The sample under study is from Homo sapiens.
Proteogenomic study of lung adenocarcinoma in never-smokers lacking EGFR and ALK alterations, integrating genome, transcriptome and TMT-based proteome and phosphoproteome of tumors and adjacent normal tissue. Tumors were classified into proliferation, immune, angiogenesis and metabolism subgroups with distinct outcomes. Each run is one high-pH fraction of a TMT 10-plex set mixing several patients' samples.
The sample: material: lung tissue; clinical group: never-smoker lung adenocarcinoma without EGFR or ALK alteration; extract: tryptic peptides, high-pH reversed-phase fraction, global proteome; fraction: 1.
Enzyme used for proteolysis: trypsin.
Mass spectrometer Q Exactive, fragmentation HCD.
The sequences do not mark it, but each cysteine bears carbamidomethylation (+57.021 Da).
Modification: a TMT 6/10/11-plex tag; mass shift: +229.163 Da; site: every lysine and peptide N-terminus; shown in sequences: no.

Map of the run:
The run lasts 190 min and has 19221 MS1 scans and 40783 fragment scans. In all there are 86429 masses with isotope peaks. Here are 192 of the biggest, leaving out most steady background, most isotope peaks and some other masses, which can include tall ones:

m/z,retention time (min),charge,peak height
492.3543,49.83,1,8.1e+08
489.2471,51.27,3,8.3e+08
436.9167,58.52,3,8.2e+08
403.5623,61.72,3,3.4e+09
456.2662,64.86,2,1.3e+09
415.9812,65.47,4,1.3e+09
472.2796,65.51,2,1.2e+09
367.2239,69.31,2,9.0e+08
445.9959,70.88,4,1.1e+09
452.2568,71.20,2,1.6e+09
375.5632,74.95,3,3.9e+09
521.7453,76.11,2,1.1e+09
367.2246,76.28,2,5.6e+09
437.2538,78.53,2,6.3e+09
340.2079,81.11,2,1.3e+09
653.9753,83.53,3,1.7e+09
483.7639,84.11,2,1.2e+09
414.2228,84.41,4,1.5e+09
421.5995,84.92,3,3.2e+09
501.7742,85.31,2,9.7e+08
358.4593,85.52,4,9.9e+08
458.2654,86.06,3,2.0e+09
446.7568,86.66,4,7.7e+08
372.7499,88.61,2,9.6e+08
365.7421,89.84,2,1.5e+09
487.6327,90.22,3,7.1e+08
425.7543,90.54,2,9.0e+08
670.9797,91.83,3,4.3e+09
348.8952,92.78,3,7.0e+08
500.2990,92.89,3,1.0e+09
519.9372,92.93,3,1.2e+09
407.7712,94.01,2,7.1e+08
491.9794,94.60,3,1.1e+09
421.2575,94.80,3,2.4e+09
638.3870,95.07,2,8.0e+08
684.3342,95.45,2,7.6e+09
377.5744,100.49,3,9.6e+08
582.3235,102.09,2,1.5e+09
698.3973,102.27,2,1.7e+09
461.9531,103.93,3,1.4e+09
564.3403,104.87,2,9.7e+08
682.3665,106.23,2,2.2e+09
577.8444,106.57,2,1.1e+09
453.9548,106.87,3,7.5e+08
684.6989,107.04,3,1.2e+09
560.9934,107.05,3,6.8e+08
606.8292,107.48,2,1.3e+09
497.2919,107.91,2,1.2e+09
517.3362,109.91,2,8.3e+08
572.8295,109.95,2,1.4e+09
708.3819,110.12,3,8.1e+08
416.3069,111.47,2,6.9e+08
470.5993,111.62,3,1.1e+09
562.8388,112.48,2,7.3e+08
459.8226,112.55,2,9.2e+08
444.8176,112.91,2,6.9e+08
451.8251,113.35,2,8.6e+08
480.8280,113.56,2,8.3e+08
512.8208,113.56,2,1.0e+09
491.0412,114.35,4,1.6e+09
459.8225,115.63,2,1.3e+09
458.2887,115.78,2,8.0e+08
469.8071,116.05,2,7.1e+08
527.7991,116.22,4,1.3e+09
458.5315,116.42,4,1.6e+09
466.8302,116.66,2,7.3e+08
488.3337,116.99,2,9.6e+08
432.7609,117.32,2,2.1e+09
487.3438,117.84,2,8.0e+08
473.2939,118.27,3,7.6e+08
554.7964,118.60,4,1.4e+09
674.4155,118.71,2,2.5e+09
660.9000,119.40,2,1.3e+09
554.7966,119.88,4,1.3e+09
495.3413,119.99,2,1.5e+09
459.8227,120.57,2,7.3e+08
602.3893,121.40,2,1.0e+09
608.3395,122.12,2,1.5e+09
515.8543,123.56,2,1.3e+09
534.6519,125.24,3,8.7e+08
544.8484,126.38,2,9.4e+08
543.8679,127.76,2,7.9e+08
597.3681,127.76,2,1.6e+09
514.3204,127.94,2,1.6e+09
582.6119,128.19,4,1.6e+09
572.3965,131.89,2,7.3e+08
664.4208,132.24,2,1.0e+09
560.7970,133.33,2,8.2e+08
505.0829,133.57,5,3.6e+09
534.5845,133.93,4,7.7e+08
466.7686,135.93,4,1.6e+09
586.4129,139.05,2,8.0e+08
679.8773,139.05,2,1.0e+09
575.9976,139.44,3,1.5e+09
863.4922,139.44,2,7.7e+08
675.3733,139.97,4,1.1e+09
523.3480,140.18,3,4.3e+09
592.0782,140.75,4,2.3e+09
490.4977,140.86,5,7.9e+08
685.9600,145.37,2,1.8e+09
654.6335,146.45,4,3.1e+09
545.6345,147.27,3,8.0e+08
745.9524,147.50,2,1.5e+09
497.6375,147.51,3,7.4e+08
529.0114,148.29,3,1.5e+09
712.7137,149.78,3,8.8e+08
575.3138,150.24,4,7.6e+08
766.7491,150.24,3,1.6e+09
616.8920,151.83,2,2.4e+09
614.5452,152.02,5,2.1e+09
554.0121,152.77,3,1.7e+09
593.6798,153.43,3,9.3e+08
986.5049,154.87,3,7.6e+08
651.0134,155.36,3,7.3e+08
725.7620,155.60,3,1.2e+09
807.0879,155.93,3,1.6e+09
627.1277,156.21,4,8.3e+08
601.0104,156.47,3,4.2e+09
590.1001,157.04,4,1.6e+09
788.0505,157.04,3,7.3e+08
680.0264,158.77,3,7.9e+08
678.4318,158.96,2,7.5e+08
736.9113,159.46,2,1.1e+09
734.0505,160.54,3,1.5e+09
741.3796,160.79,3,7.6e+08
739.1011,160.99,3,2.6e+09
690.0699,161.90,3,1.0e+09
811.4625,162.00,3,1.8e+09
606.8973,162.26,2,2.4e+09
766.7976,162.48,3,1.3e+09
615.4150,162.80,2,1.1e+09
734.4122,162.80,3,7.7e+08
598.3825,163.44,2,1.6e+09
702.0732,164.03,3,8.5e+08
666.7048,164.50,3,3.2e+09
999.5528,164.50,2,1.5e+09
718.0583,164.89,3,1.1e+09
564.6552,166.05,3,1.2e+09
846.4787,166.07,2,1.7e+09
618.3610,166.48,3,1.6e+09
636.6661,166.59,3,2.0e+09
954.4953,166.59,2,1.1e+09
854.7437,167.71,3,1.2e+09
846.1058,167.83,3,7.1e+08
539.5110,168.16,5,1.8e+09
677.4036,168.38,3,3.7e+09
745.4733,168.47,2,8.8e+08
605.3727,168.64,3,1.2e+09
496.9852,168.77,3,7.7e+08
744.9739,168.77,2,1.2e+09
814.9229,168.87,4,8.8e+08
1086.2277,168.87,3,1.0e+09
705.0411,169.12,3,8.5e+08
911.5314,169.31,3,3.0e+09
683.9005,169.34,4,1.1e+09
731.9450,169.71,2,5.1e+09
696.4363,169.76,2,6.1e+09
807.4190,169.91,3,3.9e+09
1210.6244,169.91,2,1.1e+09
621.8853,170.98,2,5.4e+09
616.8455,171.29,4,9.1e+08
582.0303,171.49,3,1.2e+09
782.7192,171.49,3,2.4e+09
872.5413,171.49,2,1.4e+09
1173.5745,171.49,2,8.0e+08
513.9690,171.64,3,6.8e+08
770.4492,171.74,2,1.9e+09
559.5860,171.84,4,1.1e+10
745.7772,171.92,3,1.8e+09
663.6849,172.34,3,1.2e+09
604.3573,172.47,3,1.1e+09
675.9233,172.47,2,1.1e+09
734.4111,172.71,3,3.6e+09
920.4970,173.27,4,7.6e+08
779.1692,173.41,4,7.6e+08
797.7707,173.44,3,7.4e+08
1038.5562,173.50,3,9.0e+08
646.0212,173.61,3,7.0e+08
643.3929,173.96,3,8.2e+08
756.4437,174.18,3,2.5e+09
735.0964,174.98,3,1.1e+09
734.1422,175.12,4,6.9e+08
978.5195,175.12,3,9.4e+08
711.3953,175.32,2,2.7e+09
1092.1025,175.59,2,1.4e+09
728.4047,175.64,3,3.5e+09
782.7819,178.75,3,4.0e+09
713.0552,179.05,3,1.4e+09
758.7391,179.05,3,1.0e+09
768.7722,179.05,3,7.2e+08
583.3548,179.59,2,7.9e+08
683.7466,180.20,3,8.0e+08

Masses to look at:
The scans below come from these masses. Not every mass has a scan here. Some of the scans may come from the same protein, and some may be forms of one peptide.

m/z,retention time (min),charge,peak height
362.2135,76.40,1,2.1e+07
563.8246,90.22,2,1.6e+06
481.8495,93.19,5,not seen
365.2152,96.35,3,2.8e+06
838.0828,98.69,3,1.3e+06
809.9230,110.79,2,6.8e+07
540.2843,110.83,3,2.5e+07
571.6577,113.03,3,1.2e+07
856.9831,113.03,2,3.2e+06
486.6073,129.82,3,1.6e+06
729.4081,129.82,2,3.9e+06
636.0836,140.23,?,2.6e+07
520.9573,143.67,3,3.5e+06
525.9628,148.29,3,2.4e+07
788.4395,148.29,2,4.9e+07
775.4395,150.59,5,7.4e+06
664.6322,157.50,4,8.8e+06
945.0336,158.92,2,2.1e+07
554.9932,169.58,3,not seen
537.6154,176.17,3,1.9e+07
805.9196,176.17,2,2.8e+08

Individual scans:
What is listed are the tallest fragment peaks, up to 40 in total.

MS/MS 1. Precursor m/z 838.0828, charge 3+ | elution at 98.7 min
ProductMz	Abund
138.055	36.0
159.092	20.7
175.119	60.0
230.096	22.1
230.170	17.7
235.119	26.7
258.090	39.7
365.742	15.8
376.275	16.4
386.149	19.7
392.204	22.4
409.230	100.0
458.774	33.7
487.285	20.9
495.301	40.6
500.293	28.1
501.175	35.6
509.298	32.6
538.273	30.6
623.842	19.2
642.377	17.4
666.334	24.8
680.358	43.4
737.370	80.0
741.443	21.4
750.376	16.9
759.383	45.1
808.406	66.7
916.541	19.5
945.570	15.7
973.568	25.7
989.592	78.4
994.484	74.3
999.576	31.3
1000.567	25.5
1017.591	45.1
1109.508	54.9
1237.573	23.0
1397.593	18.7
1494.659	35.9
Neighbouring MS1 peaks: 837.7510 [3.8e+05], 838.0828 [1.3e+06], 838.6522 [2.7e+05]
Possible sequences:
1. RATTVTGTPCQDWAAQEPHR selected as M+1 | high, 99%
From: Plasminogen (PLG, P00747)
Fragment matches: y(1) +R = 175.119, y(3) +PH = 409.230, y(4) +E = 538.273, y(5) +Q = 666.334, y(6) +A = 737.370, y(7) +A = 808.406, y(8) +W = 994.484, y(9) +D = 1109.508, y(10) +Q = 1237.573, y(11) +C = 1397.593, y(12) +P = 1494.659, b(7) = 916.541, b(7)²⁺ = 458.774, b(8) +T = 1017.591, b(8)²⁺ = 509.298, b(12)²⁺ = 759.383, y(3)-NH3 = 392.204, b(4)-NH3 = 642.377, b(5)-NH3 = 741.443, b(8)-H2O = 999.576, b(8)-NH3 = 1000.567, b(8)-H2O²⁺ = 500.293, b(12)-H2O²⁺ = 750.376, a(8) = 989.592, internal PC-CO = 230.096, internal PH = 235.119, internal PC = 258.090, internal PCQ = 386.149, internal PCQD = 501.175, W immonium = 159.092, intact tag = 230.170

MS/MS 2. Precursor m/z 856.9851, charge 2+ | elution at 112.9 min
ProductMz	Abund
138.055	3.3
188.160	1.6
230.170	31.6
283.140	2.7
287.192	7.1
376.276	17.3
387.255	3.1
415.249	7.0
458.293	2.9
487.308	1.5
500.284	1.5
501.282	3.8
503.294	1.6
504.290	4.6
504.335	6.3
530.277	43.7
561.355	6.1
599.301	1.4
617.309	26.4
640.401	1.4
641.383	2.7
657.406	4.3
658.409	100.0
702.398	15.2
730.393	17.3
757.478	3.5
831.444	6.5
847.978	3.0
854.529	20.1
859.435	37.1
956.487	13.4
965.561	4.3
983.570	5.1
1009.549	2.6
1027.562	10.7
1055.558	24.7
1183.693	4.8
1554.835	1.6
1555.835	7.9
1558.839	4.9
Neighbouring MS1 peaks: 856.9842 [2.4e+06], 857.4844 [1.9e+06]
Possible sequences:
1. GQDSIEPVPGQK | high, 99%
From: Translation initiation factor eIF2B subunit gamma (EIF2B3, Q9NR50)
Fragment matches: y(1) +K = 376.276, y(2) +Q = 504.335, y(3) +G = 561.355, y(4) +P = 658.409, y(5) +V = 757.478, y(6) +P = 854.529, y(7) +E = 983.570, y(9) +SI = 1183.693, b(1) +G = 287.192, b(2) +Q = 415.249, b(3) +D = 530.277, b(4) +S = 617.309, b(5) +I = 730.393, b(6) +E = 859.435, b(7) +P = 956.487, b(8) +V = 1055.558, y(2)-NH3 = 487.308, y(4)-H2O = 640.401, y(4)-NH3 = 641.383, y(7)-H2O = 965.561, b(4)-H2O = 599.301, a(2) = 387.255, a(5) = 702.398, a(6) = 831.444, a(8) = 1027.562, precursor-H2O²⁺ = 847.978, internal PGQ = 283.140, intact tag = 230.170

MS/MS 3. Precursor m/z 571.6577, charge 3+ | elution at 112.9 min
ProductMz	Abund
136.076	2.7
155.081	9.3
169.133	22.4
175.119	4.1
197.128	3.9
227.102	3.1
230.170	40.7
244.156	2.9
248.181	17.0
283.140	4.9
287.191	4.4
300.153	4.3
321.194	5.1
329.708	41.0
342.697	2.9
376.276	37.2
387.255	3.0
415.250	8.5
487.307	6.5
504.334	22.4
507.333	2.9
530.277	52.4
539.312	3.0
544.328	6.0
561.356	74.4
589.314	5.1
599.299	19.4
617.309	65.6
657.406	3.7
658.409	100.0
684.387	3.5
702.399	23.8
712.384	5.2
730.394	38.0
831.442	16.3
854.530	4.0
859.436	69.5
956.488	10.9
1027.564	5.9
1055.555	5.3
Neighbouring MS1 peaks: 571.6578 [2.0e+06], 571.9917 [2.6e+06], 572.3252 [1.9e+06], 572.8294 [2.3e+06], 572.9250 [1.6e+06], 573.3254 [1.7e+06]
Same neutral mass as scan 2, at another charge and at about the same time. The peaks in common include scan 2's b(6), b(7), b(8), y(1), y(2), y(3), y(4) and y(6).
Possible sequences:
1. GQDSIEPVPGQK | high, 99%
From: Translation initiation factor eIF2B subunit gamma (EIF2B3, Q9NR50)
Fragment matches: y(1) +K = 376.276, y(2) +Q = 504.334, y(3) +G = 561.356, y(4) +P = 658.409, y(4)²⁺ = 329.708, y(6) +PV = 854.530, b(1) +G = 287.191, b(2) +Q = 415.250, b(3) +D = 530.277, b(4) +S = 617.309, b(5) +I = 730.394, b(6) +E = 859.436, b(7) +P = 956.488, b(8) +V = 1055.555, y(2)-NH3 = 487.307, y(2)-NH3²⁺ = 244.156, y(3)-NH3 = 544.328, y(4)-NH3²⁺ = 321.194, b(4)-H2O = 599.299, b(5)-H2O = 712.384, a(2) = 387.255, a(4) = 589.314, a(5) = 702.399, a(6) = 831.442, a(8) = 1027.564, internal PG = 155.081, internal PV-CO = 169.133, internal PV = 197.128, internal EP = 227.102, internal PGQ = 283.140, intact tag = 230.170

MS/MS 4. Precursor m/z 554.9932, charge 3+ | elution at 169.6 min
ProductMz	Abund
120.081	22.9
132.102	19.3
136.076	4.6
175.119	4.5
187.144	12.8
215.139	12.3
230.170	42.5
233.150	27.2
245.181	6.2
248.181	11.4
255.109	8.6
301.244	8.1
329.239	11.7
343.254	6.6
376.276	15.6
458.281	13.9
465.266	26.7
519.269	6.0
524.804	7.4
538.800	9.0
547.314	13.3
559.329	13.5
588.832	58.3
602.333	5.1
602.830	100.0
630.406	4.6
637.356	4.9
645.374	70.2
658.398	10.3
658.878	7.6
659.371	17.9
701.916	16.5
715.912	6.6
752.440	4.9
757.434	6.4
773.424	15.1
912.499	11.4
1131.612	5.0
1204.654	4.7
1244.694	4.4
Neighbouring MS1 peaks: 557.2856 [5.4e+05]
Possible sequences:
1. VETVDRFQILTL | high, 99%
From: Complement C4-A (C4A, P0C0L4) (or a close relative)
Fragment matches: y(1) +L = 132.102, y(2) +T = 233.150, b(1) +V = 329.239, b(2) +E = 458.281, b(3) +T = 559.329, b(4) +V = 658.398, b(5) +D = 773.424, b(6)²⁺ +R = 465.266, b(7)²⁺ +F = 538.800, b(8) +Q = 1204.654, b(8)²⁺ = 602.830, b(9)²⁺ +I = 659.371, b(10)²⁺ +L = 715.912, y(2)-H2O = 215.139, b(6)-NH3 = 912.499, b(11)-H2O²⁺ = 757.434, a(1) = 301.244, a(4) = 630.406, F immonium = 120.081, intact tag = 230.170

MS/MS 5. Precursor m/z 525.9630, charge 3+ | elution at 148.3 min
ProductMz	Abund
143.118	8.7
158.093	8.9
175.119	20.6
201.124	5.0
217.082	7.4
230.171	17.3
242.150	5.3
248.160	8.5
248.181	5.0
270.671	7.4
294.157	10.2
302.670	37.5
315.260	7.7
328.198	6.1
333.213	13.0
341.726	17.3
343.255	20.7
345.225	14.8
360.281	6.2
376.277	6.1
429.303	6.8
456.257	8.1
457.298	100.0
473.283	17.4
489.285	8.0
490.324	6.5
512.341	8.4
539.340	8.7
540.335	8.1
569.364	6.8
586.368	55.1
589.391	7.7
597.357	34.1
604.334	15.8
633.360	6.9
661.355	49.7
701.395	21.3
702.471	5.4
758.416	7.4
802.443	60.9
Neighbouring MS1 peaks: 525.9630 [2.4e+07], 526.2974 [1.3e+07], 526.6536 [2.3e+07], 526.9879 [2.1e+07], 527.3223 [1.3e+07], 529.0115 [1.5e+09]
Possible sequences:
1. LNM[Oxidation]GITDLQGLR | high, 99%
From: Complement C4-A (C4A, P0C0L4) (or a close relative)
Fragment matches: y(1) +R = 175.119, y(3) +GL = 345.225, y(4) +Q = 473.283, y(5) +L = 586.368, y(6) +D = 701.395, y(7) +T = 802.443, b(1) +L = 343.255, b(2) +N = 457.298, b(3) +M[Oxidation] = 604.334, b(4) +G = 661.355, y(1)-NH3 = 158.093, y(3)-NH3 = 328.198, y(4)-NH3 = 456.257, b(3)-CH4SO = 540.335, b(4)-CH4SO = 597.357, a(1) = 315.260, a(2) = 429.303, a(4) = 633.360, internal TD = 217.082, internal LQ = 242.150, intact tag = 230.171

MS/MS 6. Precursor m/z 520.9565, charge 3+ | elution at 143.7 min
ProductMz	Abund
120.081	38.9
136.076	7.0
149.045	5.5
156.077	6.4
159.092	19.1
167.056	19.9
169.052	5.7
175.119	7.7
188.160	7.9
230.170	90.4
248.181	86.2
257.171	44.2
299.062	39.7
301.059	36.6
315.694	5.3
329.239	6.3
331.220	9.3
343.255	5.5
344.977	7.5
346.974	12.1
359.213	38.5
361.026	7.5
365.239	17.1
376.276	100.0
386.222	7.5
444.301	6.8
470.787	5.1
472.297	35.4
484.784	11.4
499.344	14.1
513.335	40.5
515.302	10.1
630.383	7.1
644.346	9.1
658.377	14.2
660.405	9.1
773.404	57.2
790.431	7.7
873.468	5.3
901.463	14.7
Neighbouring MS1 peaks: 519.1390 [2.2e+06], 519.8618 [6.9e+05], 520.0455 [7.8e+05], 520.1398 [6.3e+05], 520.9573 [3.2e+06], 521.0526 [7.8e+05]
Possible sequences:
1. ELWDQFHK | high, 99%
From: T-box transcription factor TBX3 (TBX3, O15119) (or a close relative)
Fragment matches: y(1) +K = 376.276, y(2) +H = 513.335, y(2)²⁺ = 257.171, y(3) +F = 660.405, b(1) +E = 359.213, b(2) +L = 472.297, b(3) +W = 658.377, b(4) +D = 773.404, b(5) +Q = 901.463, y(4)-NH3²⁺ = 386.222, a(1) = 331.220, a(2) = 444.301, a(3) = 630.383, a(5) = 873.468, F immonium = 120.081, W immonium = 159.092, intact tag = 230.170

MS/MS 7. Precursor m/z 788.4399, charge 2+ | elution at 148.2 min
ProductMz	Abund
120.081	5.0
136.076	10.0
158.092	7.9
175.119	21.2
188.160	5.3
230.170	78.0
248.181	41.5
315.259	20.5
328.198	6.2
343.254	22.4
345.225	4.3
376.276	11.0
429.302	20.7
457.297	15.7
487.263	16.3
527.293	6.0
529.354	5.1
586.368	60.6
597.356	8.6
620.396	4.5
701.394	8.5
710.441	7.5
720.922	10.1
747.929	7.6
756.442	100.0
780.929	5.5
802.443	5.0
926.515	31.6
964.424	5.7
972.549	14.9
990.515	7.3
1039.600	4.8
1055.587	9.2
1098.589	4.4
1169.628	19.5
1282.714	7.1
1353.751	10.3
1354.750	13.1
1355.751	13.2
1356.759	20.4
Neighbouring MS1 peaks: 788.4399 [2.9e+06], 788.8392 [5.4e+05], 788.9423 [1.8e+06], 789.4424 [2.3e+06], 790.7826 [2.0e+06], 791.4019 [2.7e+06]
Same neutral mass as scan 5, in a different charge state and at about the same time. The peaks in common include scan 5's b(1), b(2), y(1), y(3), y(5), y(6) and y(7).
Possible sequences:
1. LNM[Oxidation]GITDLQGLR | high, 99%
From: Complement C4-A (C4A, P0C0L4) (or a close relative)
Fragment matches: y(1) +R = 175.119, y(3) +GL = 345.225, y(5) +LQ = 586.368, y(6) +D = 701.394, y(7) +T = 802.443, y(9) +GI = 972.549, b(1) +L = 343.254, b(2) +N = 457.297, b(7) = 990.515, y(1)-NH3 = 158.092, y(3)-NH3 = 328.198, y(10)-CH4SO = 1055.587, y(11)-CH4SO = 1169.628, b(4)-CH4SO = 597.356, b(5)-CH4SO = 710.441, b(7)-CH4SO = 926.515, b(8)-CH4SO = 1039.600, a(1) = 315.259, a(2) = 429.302, precursor-CH4SO²⁺ = 756.442, intact tag = 230.170

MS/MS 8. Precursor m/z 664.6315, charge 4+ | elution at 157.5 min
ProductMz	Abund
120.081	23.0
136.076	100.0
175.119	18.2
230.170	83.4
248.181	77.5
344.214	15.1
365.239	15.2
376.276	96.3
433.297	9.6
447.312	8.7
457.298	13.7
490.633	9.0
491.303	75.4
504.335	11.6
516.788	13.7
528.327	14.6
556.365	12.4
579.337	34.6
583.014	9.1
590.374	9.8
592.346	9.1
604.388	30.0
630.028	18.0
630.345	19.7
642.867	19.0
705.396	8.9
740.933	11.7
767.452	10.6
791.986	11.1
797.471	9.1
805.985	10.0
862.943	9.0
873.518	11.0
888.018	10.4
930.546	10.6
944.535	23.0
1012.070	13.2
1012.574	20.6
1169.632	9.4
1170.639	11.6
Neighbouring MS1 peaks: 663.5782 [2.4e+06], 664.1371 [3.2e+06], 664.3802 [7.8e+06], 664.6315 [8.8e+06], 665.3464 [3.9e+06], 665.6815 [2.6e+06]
Possible sequences:
1. RFEQLELRPVLYNYLDK selected as M+1 | fairly high, 90%
From: Complement C4-A (C4A, P0C0L4) (or a close relative)
Fragment matches: y(1) +K = 376.276, y(2) +D = 491.303, y(3) +L = 604.388, y(4) +Y = 767.452, b(6)²⁺ = 516.788, b(11)²⁺ = 805.985, b(13)²⁺ +YN = 944.535, b(13)³⁺ = 630.028, b(8)-NH3²⁺ = 642.867, b(10)-NH3²⁺ = 740.933, b(11)-NH3²⁺ = 797.471, F immonium = 120.081, Y immonium = 136.076, intact tag = 230.170

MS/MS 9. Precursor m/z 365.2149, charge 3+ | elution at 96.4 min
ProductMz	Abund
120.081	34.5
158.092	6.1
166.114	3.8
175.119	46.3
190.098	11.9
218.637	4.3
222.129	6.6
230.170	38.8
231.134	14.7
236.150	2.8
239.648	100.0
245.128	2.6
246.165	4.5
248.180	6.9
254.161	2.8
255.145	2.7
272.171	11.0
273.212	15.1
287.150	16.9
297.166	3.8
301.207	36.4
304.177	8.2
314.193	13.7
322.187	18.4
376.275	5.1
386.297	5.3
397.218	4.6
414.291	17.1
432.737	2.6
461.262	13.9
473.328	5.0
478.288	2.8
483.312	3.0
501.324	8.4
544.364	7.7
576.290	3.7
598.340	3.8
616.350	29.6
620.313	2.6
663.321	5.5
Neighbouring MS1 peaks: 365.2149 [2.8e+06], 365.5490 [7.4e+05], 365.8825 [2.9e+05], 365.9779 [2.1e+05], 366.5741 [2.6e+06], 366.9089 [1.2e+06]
Possible sequences:
1. ALSDFRR | high, 99%
From: Protein Wnt-2b (WNT2B, Q93097)
Fragment matches: y(1) +R = 175.119, y(2)²⁺ +R = 166.114, y(3) +F = 478.288, y(3)²⁺ = 239.648, y(6)²⁺ +LSD = 397.218, b(1) +A = 301.207, b(2) +L = 414.291, b(3) +S = 501.324, b(4) +D = 616.350, y(1)-NH3 = 158.092, y(2)-NH3 = 314.193, y(3)-NH3 = 461.262, y(3)-NH3²⁺ = 231.134, y(4)-NH3 = 576.290, y(5)-NH3 = 663.321, b(3)-H2O = 483.312, b(4)-H2O = 598.340, a(1) = 273.212, a(2) = 386.297, a(3) = 473.328, internal FR = 304.177, F immonium = 120.081, intact tag = 230.170

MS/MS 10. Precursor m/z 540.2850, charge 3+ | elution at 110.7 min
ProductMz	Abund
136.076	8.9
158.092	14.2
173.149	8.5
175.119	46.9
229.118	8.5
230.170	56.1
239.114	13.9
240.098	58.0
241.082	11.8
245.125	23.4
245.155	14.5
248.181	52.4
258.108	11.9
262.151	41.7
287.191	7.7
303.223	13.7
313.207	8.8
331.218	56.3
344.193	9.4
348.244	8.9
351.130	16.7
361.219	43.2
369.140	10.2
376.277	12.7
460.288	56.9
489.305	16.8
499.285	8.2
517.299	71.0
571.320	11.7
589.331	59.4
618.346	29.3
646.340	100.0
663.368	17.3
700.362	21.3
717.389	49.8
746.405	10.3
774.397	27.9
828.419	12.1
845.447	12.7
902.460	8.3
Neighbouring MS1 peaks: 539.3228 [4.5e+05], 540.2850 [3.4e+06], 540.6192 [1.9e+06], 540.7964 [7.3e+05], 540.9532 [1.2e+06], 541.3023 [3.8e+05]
Possible sequences:
1. TWEQQQEVVSR | high, 99%
From: Drebrin-like protein (DBNL, Q9UJU6)
Fragment matches: y(1) +R = 175.119, y(2) +S = 262.151, y(3) +V = 361.219, y(4) +V = 460.288, y(5) +E = 589.331, y(6) +Q = 717.389, y(7) +Q = 845.447, b(1) +T = 331.218, b(2) +W = 517.299, b(3) +E = 646.340, b(4) +Q = 774.397, b(5) +Q = 902.460, y(1)-NH3 = 158.092, y(2)-NH3 = 245.125, y(3)-NH3 = 344.193, y(5)-H2O = 571.320, y(6)-NH3 = 700.362, y(7)-NH3 = 828.419, b(2)-H2O = 499.285, a(1) = 303.223, a(2) = 489.305, a(3) = 618.346, a(4) = 746.405, internal EV = 229.118, internal EQ-H2O = 240.098, internal EQ = 258.108, intact tag = 230.170

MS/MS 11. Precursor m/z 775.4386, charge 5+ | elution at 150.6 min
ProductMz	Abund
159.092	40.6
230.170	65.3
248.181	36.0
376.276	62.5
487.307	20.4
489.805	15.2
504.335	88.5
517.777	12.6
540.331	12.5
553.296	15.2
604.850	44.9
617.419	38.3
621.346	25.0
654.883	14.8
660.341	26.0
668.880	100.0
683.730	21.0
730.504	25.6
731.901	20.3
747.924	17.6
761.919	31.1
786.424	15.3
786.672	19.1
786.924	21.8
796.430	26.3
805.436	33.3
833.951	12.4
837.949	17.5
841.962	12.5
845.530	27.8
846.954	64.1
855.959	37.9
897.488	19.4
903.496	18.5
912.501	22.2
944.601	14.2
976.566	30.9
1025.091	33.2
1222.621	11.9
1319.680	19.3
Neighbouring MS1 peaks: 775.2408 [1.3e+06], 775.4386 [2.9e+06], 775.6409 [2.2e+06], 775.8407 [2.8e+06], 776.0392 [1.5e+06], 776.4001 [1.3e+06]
Possible sequences:
1. YLDKTEQWSTLPPETKDHAVDLIQK selected as M+1 | high, 99%
From: Complement C4-A (C4A, P0C0L4) (or a close relative)
Fragment matches: y(1) +K = 376.276, y(2) +Q = 504.335, y(3) +I = 617.419, y(4) +L = 730.504, y(5) +D = 845.530, y(6) +V = 944.601, y(13)²⁺ = 976.566, y(14)²⁺ +P = 1025.091, y(14)³⁺ = 683.730, b(3) +YLD = 621.346, b(4)²⁺ +K = 489.805, b(5)²⁺ +T = 540.331, b(6)²⁺ +E = 604.850, b(7)²⁺ +Q = 668.880, b(8)²⁺ +W = 761.919, b(9)²⁺ +S = 805.436, b(10)²⁺ +T = 855.959, b(11)²⁺ +L = 912.501, y(2)-NH3 = 487.307, b(9)-H2O²⁺ = 796.430, b(10)-H2O²⁺ = 846.954, b(11)-H2O²⁺ = 903.496, internal PPETKD = 897.488, W immonium = 159.092, intact tag = 230.170

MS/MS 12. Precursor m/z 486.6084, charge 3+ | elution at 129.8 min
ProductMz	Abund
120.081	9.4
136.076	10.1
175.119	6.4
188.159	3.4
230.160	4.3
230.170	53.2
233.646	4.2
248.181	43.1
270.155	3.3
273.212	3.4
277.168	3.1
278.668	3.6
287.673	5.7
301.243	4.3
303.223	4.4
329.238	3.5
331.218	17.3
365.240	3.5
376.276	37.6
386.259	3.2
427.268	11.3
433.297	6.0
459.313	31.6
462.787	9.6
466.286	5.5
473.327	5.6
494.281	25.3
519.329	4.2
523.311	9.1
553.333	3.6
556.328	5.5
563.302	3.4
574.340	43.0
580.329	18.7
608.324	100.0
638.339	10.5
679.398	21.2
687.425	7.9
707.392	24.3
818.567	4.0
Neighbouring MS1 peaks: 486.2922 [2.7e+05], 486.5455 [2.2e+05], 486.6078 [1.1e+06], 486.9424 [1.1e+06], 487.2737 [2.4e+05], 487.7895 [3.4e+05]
Possible sequences:
1. TYNVLDM[Oxidation]K | high, 99%
From: Complement C4-A (C4A, P0C0L4) (or a close relative)
Fragment matches: y(1) +K = 376.276, y(2) +M[Oxidation] = 523.311, y(3) +D = 638.339, b(1) +T = 331.218, b(2) +Y = 494.281, b(3) +N = 608.324, b(4) +V = 707.392, y(2)-CH4SO = 459.313, y(3)-CH4SO = 574.340, y(4)-CH4SO = 687.425, a(1) = 303.223, a(2) = 466.286, a(3) = 580.329, a(4) = 679.398, Y immonium = 136.076, intact tag = 230.170

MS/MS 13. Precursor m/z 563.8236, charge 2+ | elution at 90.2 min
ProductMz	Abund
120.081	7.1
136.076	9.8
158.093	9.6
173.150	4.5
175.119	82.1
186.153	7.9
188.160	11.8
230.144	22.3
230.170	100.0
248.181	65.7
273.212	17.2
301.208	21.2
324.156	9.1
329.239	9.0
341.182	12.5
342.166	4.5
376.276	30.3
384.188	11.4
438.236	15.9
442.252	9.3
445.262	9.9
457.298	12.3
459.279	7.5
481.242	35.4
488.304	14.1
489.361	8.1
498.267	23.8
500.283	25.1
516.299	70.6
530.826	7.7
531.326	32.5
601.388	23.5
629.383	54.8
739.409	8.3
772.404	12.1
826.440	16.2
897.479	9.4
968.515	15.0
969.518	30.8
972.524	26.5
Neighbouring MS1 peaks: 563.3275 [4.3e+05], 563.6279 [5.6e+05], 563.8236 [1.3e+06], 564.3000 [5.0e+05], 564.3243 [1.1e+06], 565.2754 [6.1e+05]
Possible sequences:
1. ASGALPPER | high, 99%
From: Solute carrier family 12 member 9 (SLC12A9, Q9BXP2)
Fragment matches: y(1) +R = 175.119, y(4) +PPE = 498.267, y(7) +GAL = 739.409, y(8) +S = 826.440, b(1) +A = 301.208, b(3) +SG = 445.262, b(4) +A = 516.299, b(5) +L = 629.383, y(1)-NH3 = 158.093, y(3)-NH3 = 384.188, y(4)-NH3 = 481.242, a(1) = 273.212, a(4) = 488.304, a(5) = 601.388, internal PPE = 324.156, intact tag = 230.170

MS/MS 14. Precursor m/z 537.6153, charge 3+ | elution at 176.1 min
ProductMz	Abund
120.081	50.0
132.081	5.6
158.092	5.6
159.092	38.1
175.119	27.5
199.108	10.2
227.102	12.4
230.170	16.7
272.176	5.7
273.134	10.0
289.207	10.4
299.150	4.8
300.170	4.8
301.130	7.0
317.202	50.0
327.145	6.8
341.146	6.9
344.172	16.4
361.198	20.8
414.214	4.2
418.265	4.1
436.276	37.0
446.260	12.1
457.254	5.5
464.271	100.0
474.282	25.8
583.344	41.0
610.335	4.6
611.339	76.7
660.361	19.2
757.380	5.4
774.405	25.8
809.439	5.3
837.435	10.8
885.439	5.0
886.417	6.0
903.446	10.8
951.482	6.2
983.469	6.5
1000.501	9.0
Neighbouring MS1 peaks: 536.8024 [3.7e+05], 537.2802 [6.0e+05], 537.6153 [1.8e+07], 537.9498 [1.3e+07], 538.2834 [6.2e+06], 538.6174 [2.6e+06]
Possible sequences:
1. SFFPENWLWR | high, 99%
From: Complement C4-A (C4A, P0C0L4) (or a close relative)
Fragment matches: y(1) +R = 175.119, y(2) +W = 361.198, y(3) +L = 474.282, y(4) +W = 660.361, y(5) +N = 774.405, y(6) +E = 903.446, y(7) +P = 1000.501, b(1) +S = 317.202, b(2) +F = 464.271, b(3) +F = 611.339, b(5) +PE = 837.435, b(6) +N = 951.482, y(1)-NH3 = 158.092, y(2)-NH3 = 344.172, y(3)-NH3 = 457.254, y(5)-NH3 = 757.380, y(6)-H2O = 885.439, y(6)-NH3 = 886.417, y(7)-NH3 = 983.469, b(2)-H2O = 446.260, a(1) = 289.207, a(2) = 436.276, a(3) = 583.344, a(5) = 809.439, internal PE-CO = 199.108, internal PE = 227.102, internal WL-CO = 272.176, internal NW-CO = 273.134, internal WL = 300.170, internal NW = 301.130, internal PEN = 341.146, internal NWL = 414.214, F immonium = 120.081, W immonium = 159.092, intact tag = 230.170

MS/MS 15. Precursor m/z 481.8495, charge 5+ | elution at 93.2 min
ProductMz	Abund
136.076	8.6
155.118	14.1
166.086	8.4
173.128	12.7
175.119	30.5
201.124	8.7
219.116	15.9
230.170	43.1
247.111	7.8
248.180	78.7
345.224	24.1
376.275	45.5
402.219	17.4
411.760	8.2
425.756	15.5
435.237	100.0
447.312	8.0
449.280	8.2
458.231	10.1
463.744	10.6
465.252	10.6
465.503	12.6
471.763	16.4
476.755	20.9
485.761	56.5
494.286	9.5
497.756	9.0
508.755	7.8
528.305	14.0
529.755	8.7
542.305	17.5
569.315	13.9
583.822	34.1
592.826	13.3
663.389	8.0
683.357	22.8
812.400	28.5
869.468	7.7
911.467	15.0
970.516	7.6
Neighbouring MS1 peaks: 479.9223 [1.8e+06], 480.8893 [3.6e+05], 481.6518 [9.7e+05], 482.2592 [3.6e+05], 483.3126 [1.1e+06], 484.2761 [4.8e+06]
Possible sequences:
1. M[Oxidation]RPSTDTITVM[Oxidation]VENSHGLR | fairly high, 90%
From: Complement C4-A (C4A, P0C0L4) (or a close relative)
Fragment matches: y(1) +R = 175.119, y(3) +GL = 345.224, y(5) +SH = 569.315, y(6) +N = 683.357, y(7) +E = 812.400, y(8) +V = 911.467, y(9)²⁺ +M[Oxidation] = 529.755, y(4)-NH3 = 465.252, y(9)-CH4SO²⁺ = 497.756, b(6)-CH4SO = 869.468, b(6)-H2O²⁺ = 458.231, b(7)-CH4SO = 970.516, b(7)-H2O²⁺ = 508.755, intact tag = 230.170

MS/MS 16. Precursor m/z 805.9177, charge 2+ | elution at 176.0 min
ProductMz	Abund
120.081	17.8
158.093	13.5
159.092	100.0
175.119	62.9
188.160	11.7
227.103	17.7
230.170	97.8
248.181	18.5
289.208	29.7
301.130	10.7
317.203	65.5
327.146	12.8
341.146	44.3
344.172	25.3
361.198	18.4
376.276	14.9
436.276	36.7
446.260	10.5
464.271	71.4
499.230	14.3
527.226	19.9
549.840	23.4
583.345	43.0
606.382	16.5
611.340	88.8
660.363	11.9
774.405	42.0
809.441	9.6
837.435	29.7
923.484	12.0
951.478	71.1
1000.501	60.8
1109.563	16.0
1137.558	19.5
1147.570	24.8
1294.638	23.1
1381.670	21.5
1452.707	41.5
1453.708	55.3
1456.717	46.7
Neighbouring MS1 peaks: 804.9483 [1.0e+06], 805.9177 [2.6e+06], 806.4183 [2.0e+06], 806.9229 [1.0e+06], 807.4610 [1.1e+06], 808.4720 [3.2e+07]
Same neutral mass as scan 14, at another charge and at about the same time. Shared peaks include scan 14's b(3), b(5), b(6), y(1), y(2), y(4), y(5) and y(7).
Possible sequences:
1. SFFPENWLWR | high, 99%
From: Complement C4-A (C4A, P0C0L4) (or a close relative)
Fragment matches: y(1) +R = 175.119, y(2) +W = 361.198, y(4) +WL = 660.363, y(5) +N = 774.405, y(7) +PE = 1000.501, y(8) +F = 1147.570, y(9) +F = 1294.638, b(1) +S = 317.203, b(2) +F = 464.271, b(3) +F = 611.340, b(5) +PE = 837.435, b(6) +N = 951.478, b(7) +W = 1137.558, y(1)-NH3 = 158.093, y(2)-NH3 = 344.172, b(2)-H2O = 446.260, a(1) = 289.208, a(2) = 436.276, a(3) = 583.345, a(5) = 809.441, a(6) = 923.484, a(7) = 1109.563, internal PE = 227.103, internal NW = 301.130, internal PEN = 341.146, internal PENW = 527.226, F immonium = 120.081, W immonium = 159.092, intact tag = 230.170

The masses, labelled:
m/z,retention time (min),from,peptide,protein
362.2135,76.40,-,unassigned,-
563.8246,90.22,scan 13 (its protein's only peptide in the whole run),ASGALPPER,SLC12A9 (rests on one peptide)
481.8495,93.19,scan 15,M[Oxidation]RPSTDTITVM[Oxidation]VENSHGLR,C4A (or a close relative)
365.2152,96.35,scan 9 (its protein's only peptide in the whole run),ALSDFRR,WNT2B (rests on one peptide)
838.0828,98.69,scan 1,RATTVTGTPCQDWAAQEPHR selected as M+1,PLG
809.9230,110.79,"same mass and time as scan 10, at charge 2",TWEQQQEVVSR,DBNL
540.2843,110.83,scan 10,TWEQQQEVVSR,DBNL
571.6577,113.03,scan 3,GQDSIEPVPGQK,EIF2B3
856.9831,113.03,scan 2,GQDSIEPVPGQK,EIF2B3
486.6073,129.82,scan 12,TYNVLDM[Oxidation]K,C4A (or a close relative)
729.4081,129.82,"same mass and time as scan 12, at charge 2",TYNVLDM[Oxidation]K,C4A (or a close relative)
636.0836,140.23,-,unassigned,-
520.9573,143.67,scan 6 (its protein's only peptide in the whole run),ELWDQFHK,TBX3 (or a close relative) (rests on one peptide)
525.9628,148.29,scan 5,LNM[Oxidation]GITDLQGLR,C4A (or a close relative)
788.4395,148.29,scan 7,LNM[Oxidation]GITDLQGLR,C4A (or a close relative)
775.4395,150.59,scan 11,YLDKTEQWSTLPPETKDHAVDLIQK selected as M+1,C4A (or a close relative)
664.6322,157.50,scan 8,RFEQLELRPVLYNYLDK selected as M+1,C4A (or a close relative)
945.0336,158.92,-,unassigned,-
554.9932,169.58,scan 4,VETVDRFQILTL,C4A (or a close relative)
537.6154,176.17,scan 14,SFFPENWLWR,C4A (or a close relative)
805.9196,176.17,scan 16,SFFPENWLWR,C4A (or a close relative)

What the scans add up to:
- Scans 4, 5, 7, 8, 11, 12, 14, 15 and 16: 7 peptides of Complement C4-A (C4A, P0C0L4). These scans cover residues 167-185, 326-337, 776-797, 845-861, 1027-1051 and 1383-1390 of its 1744 residues. Each could also come from a close relative.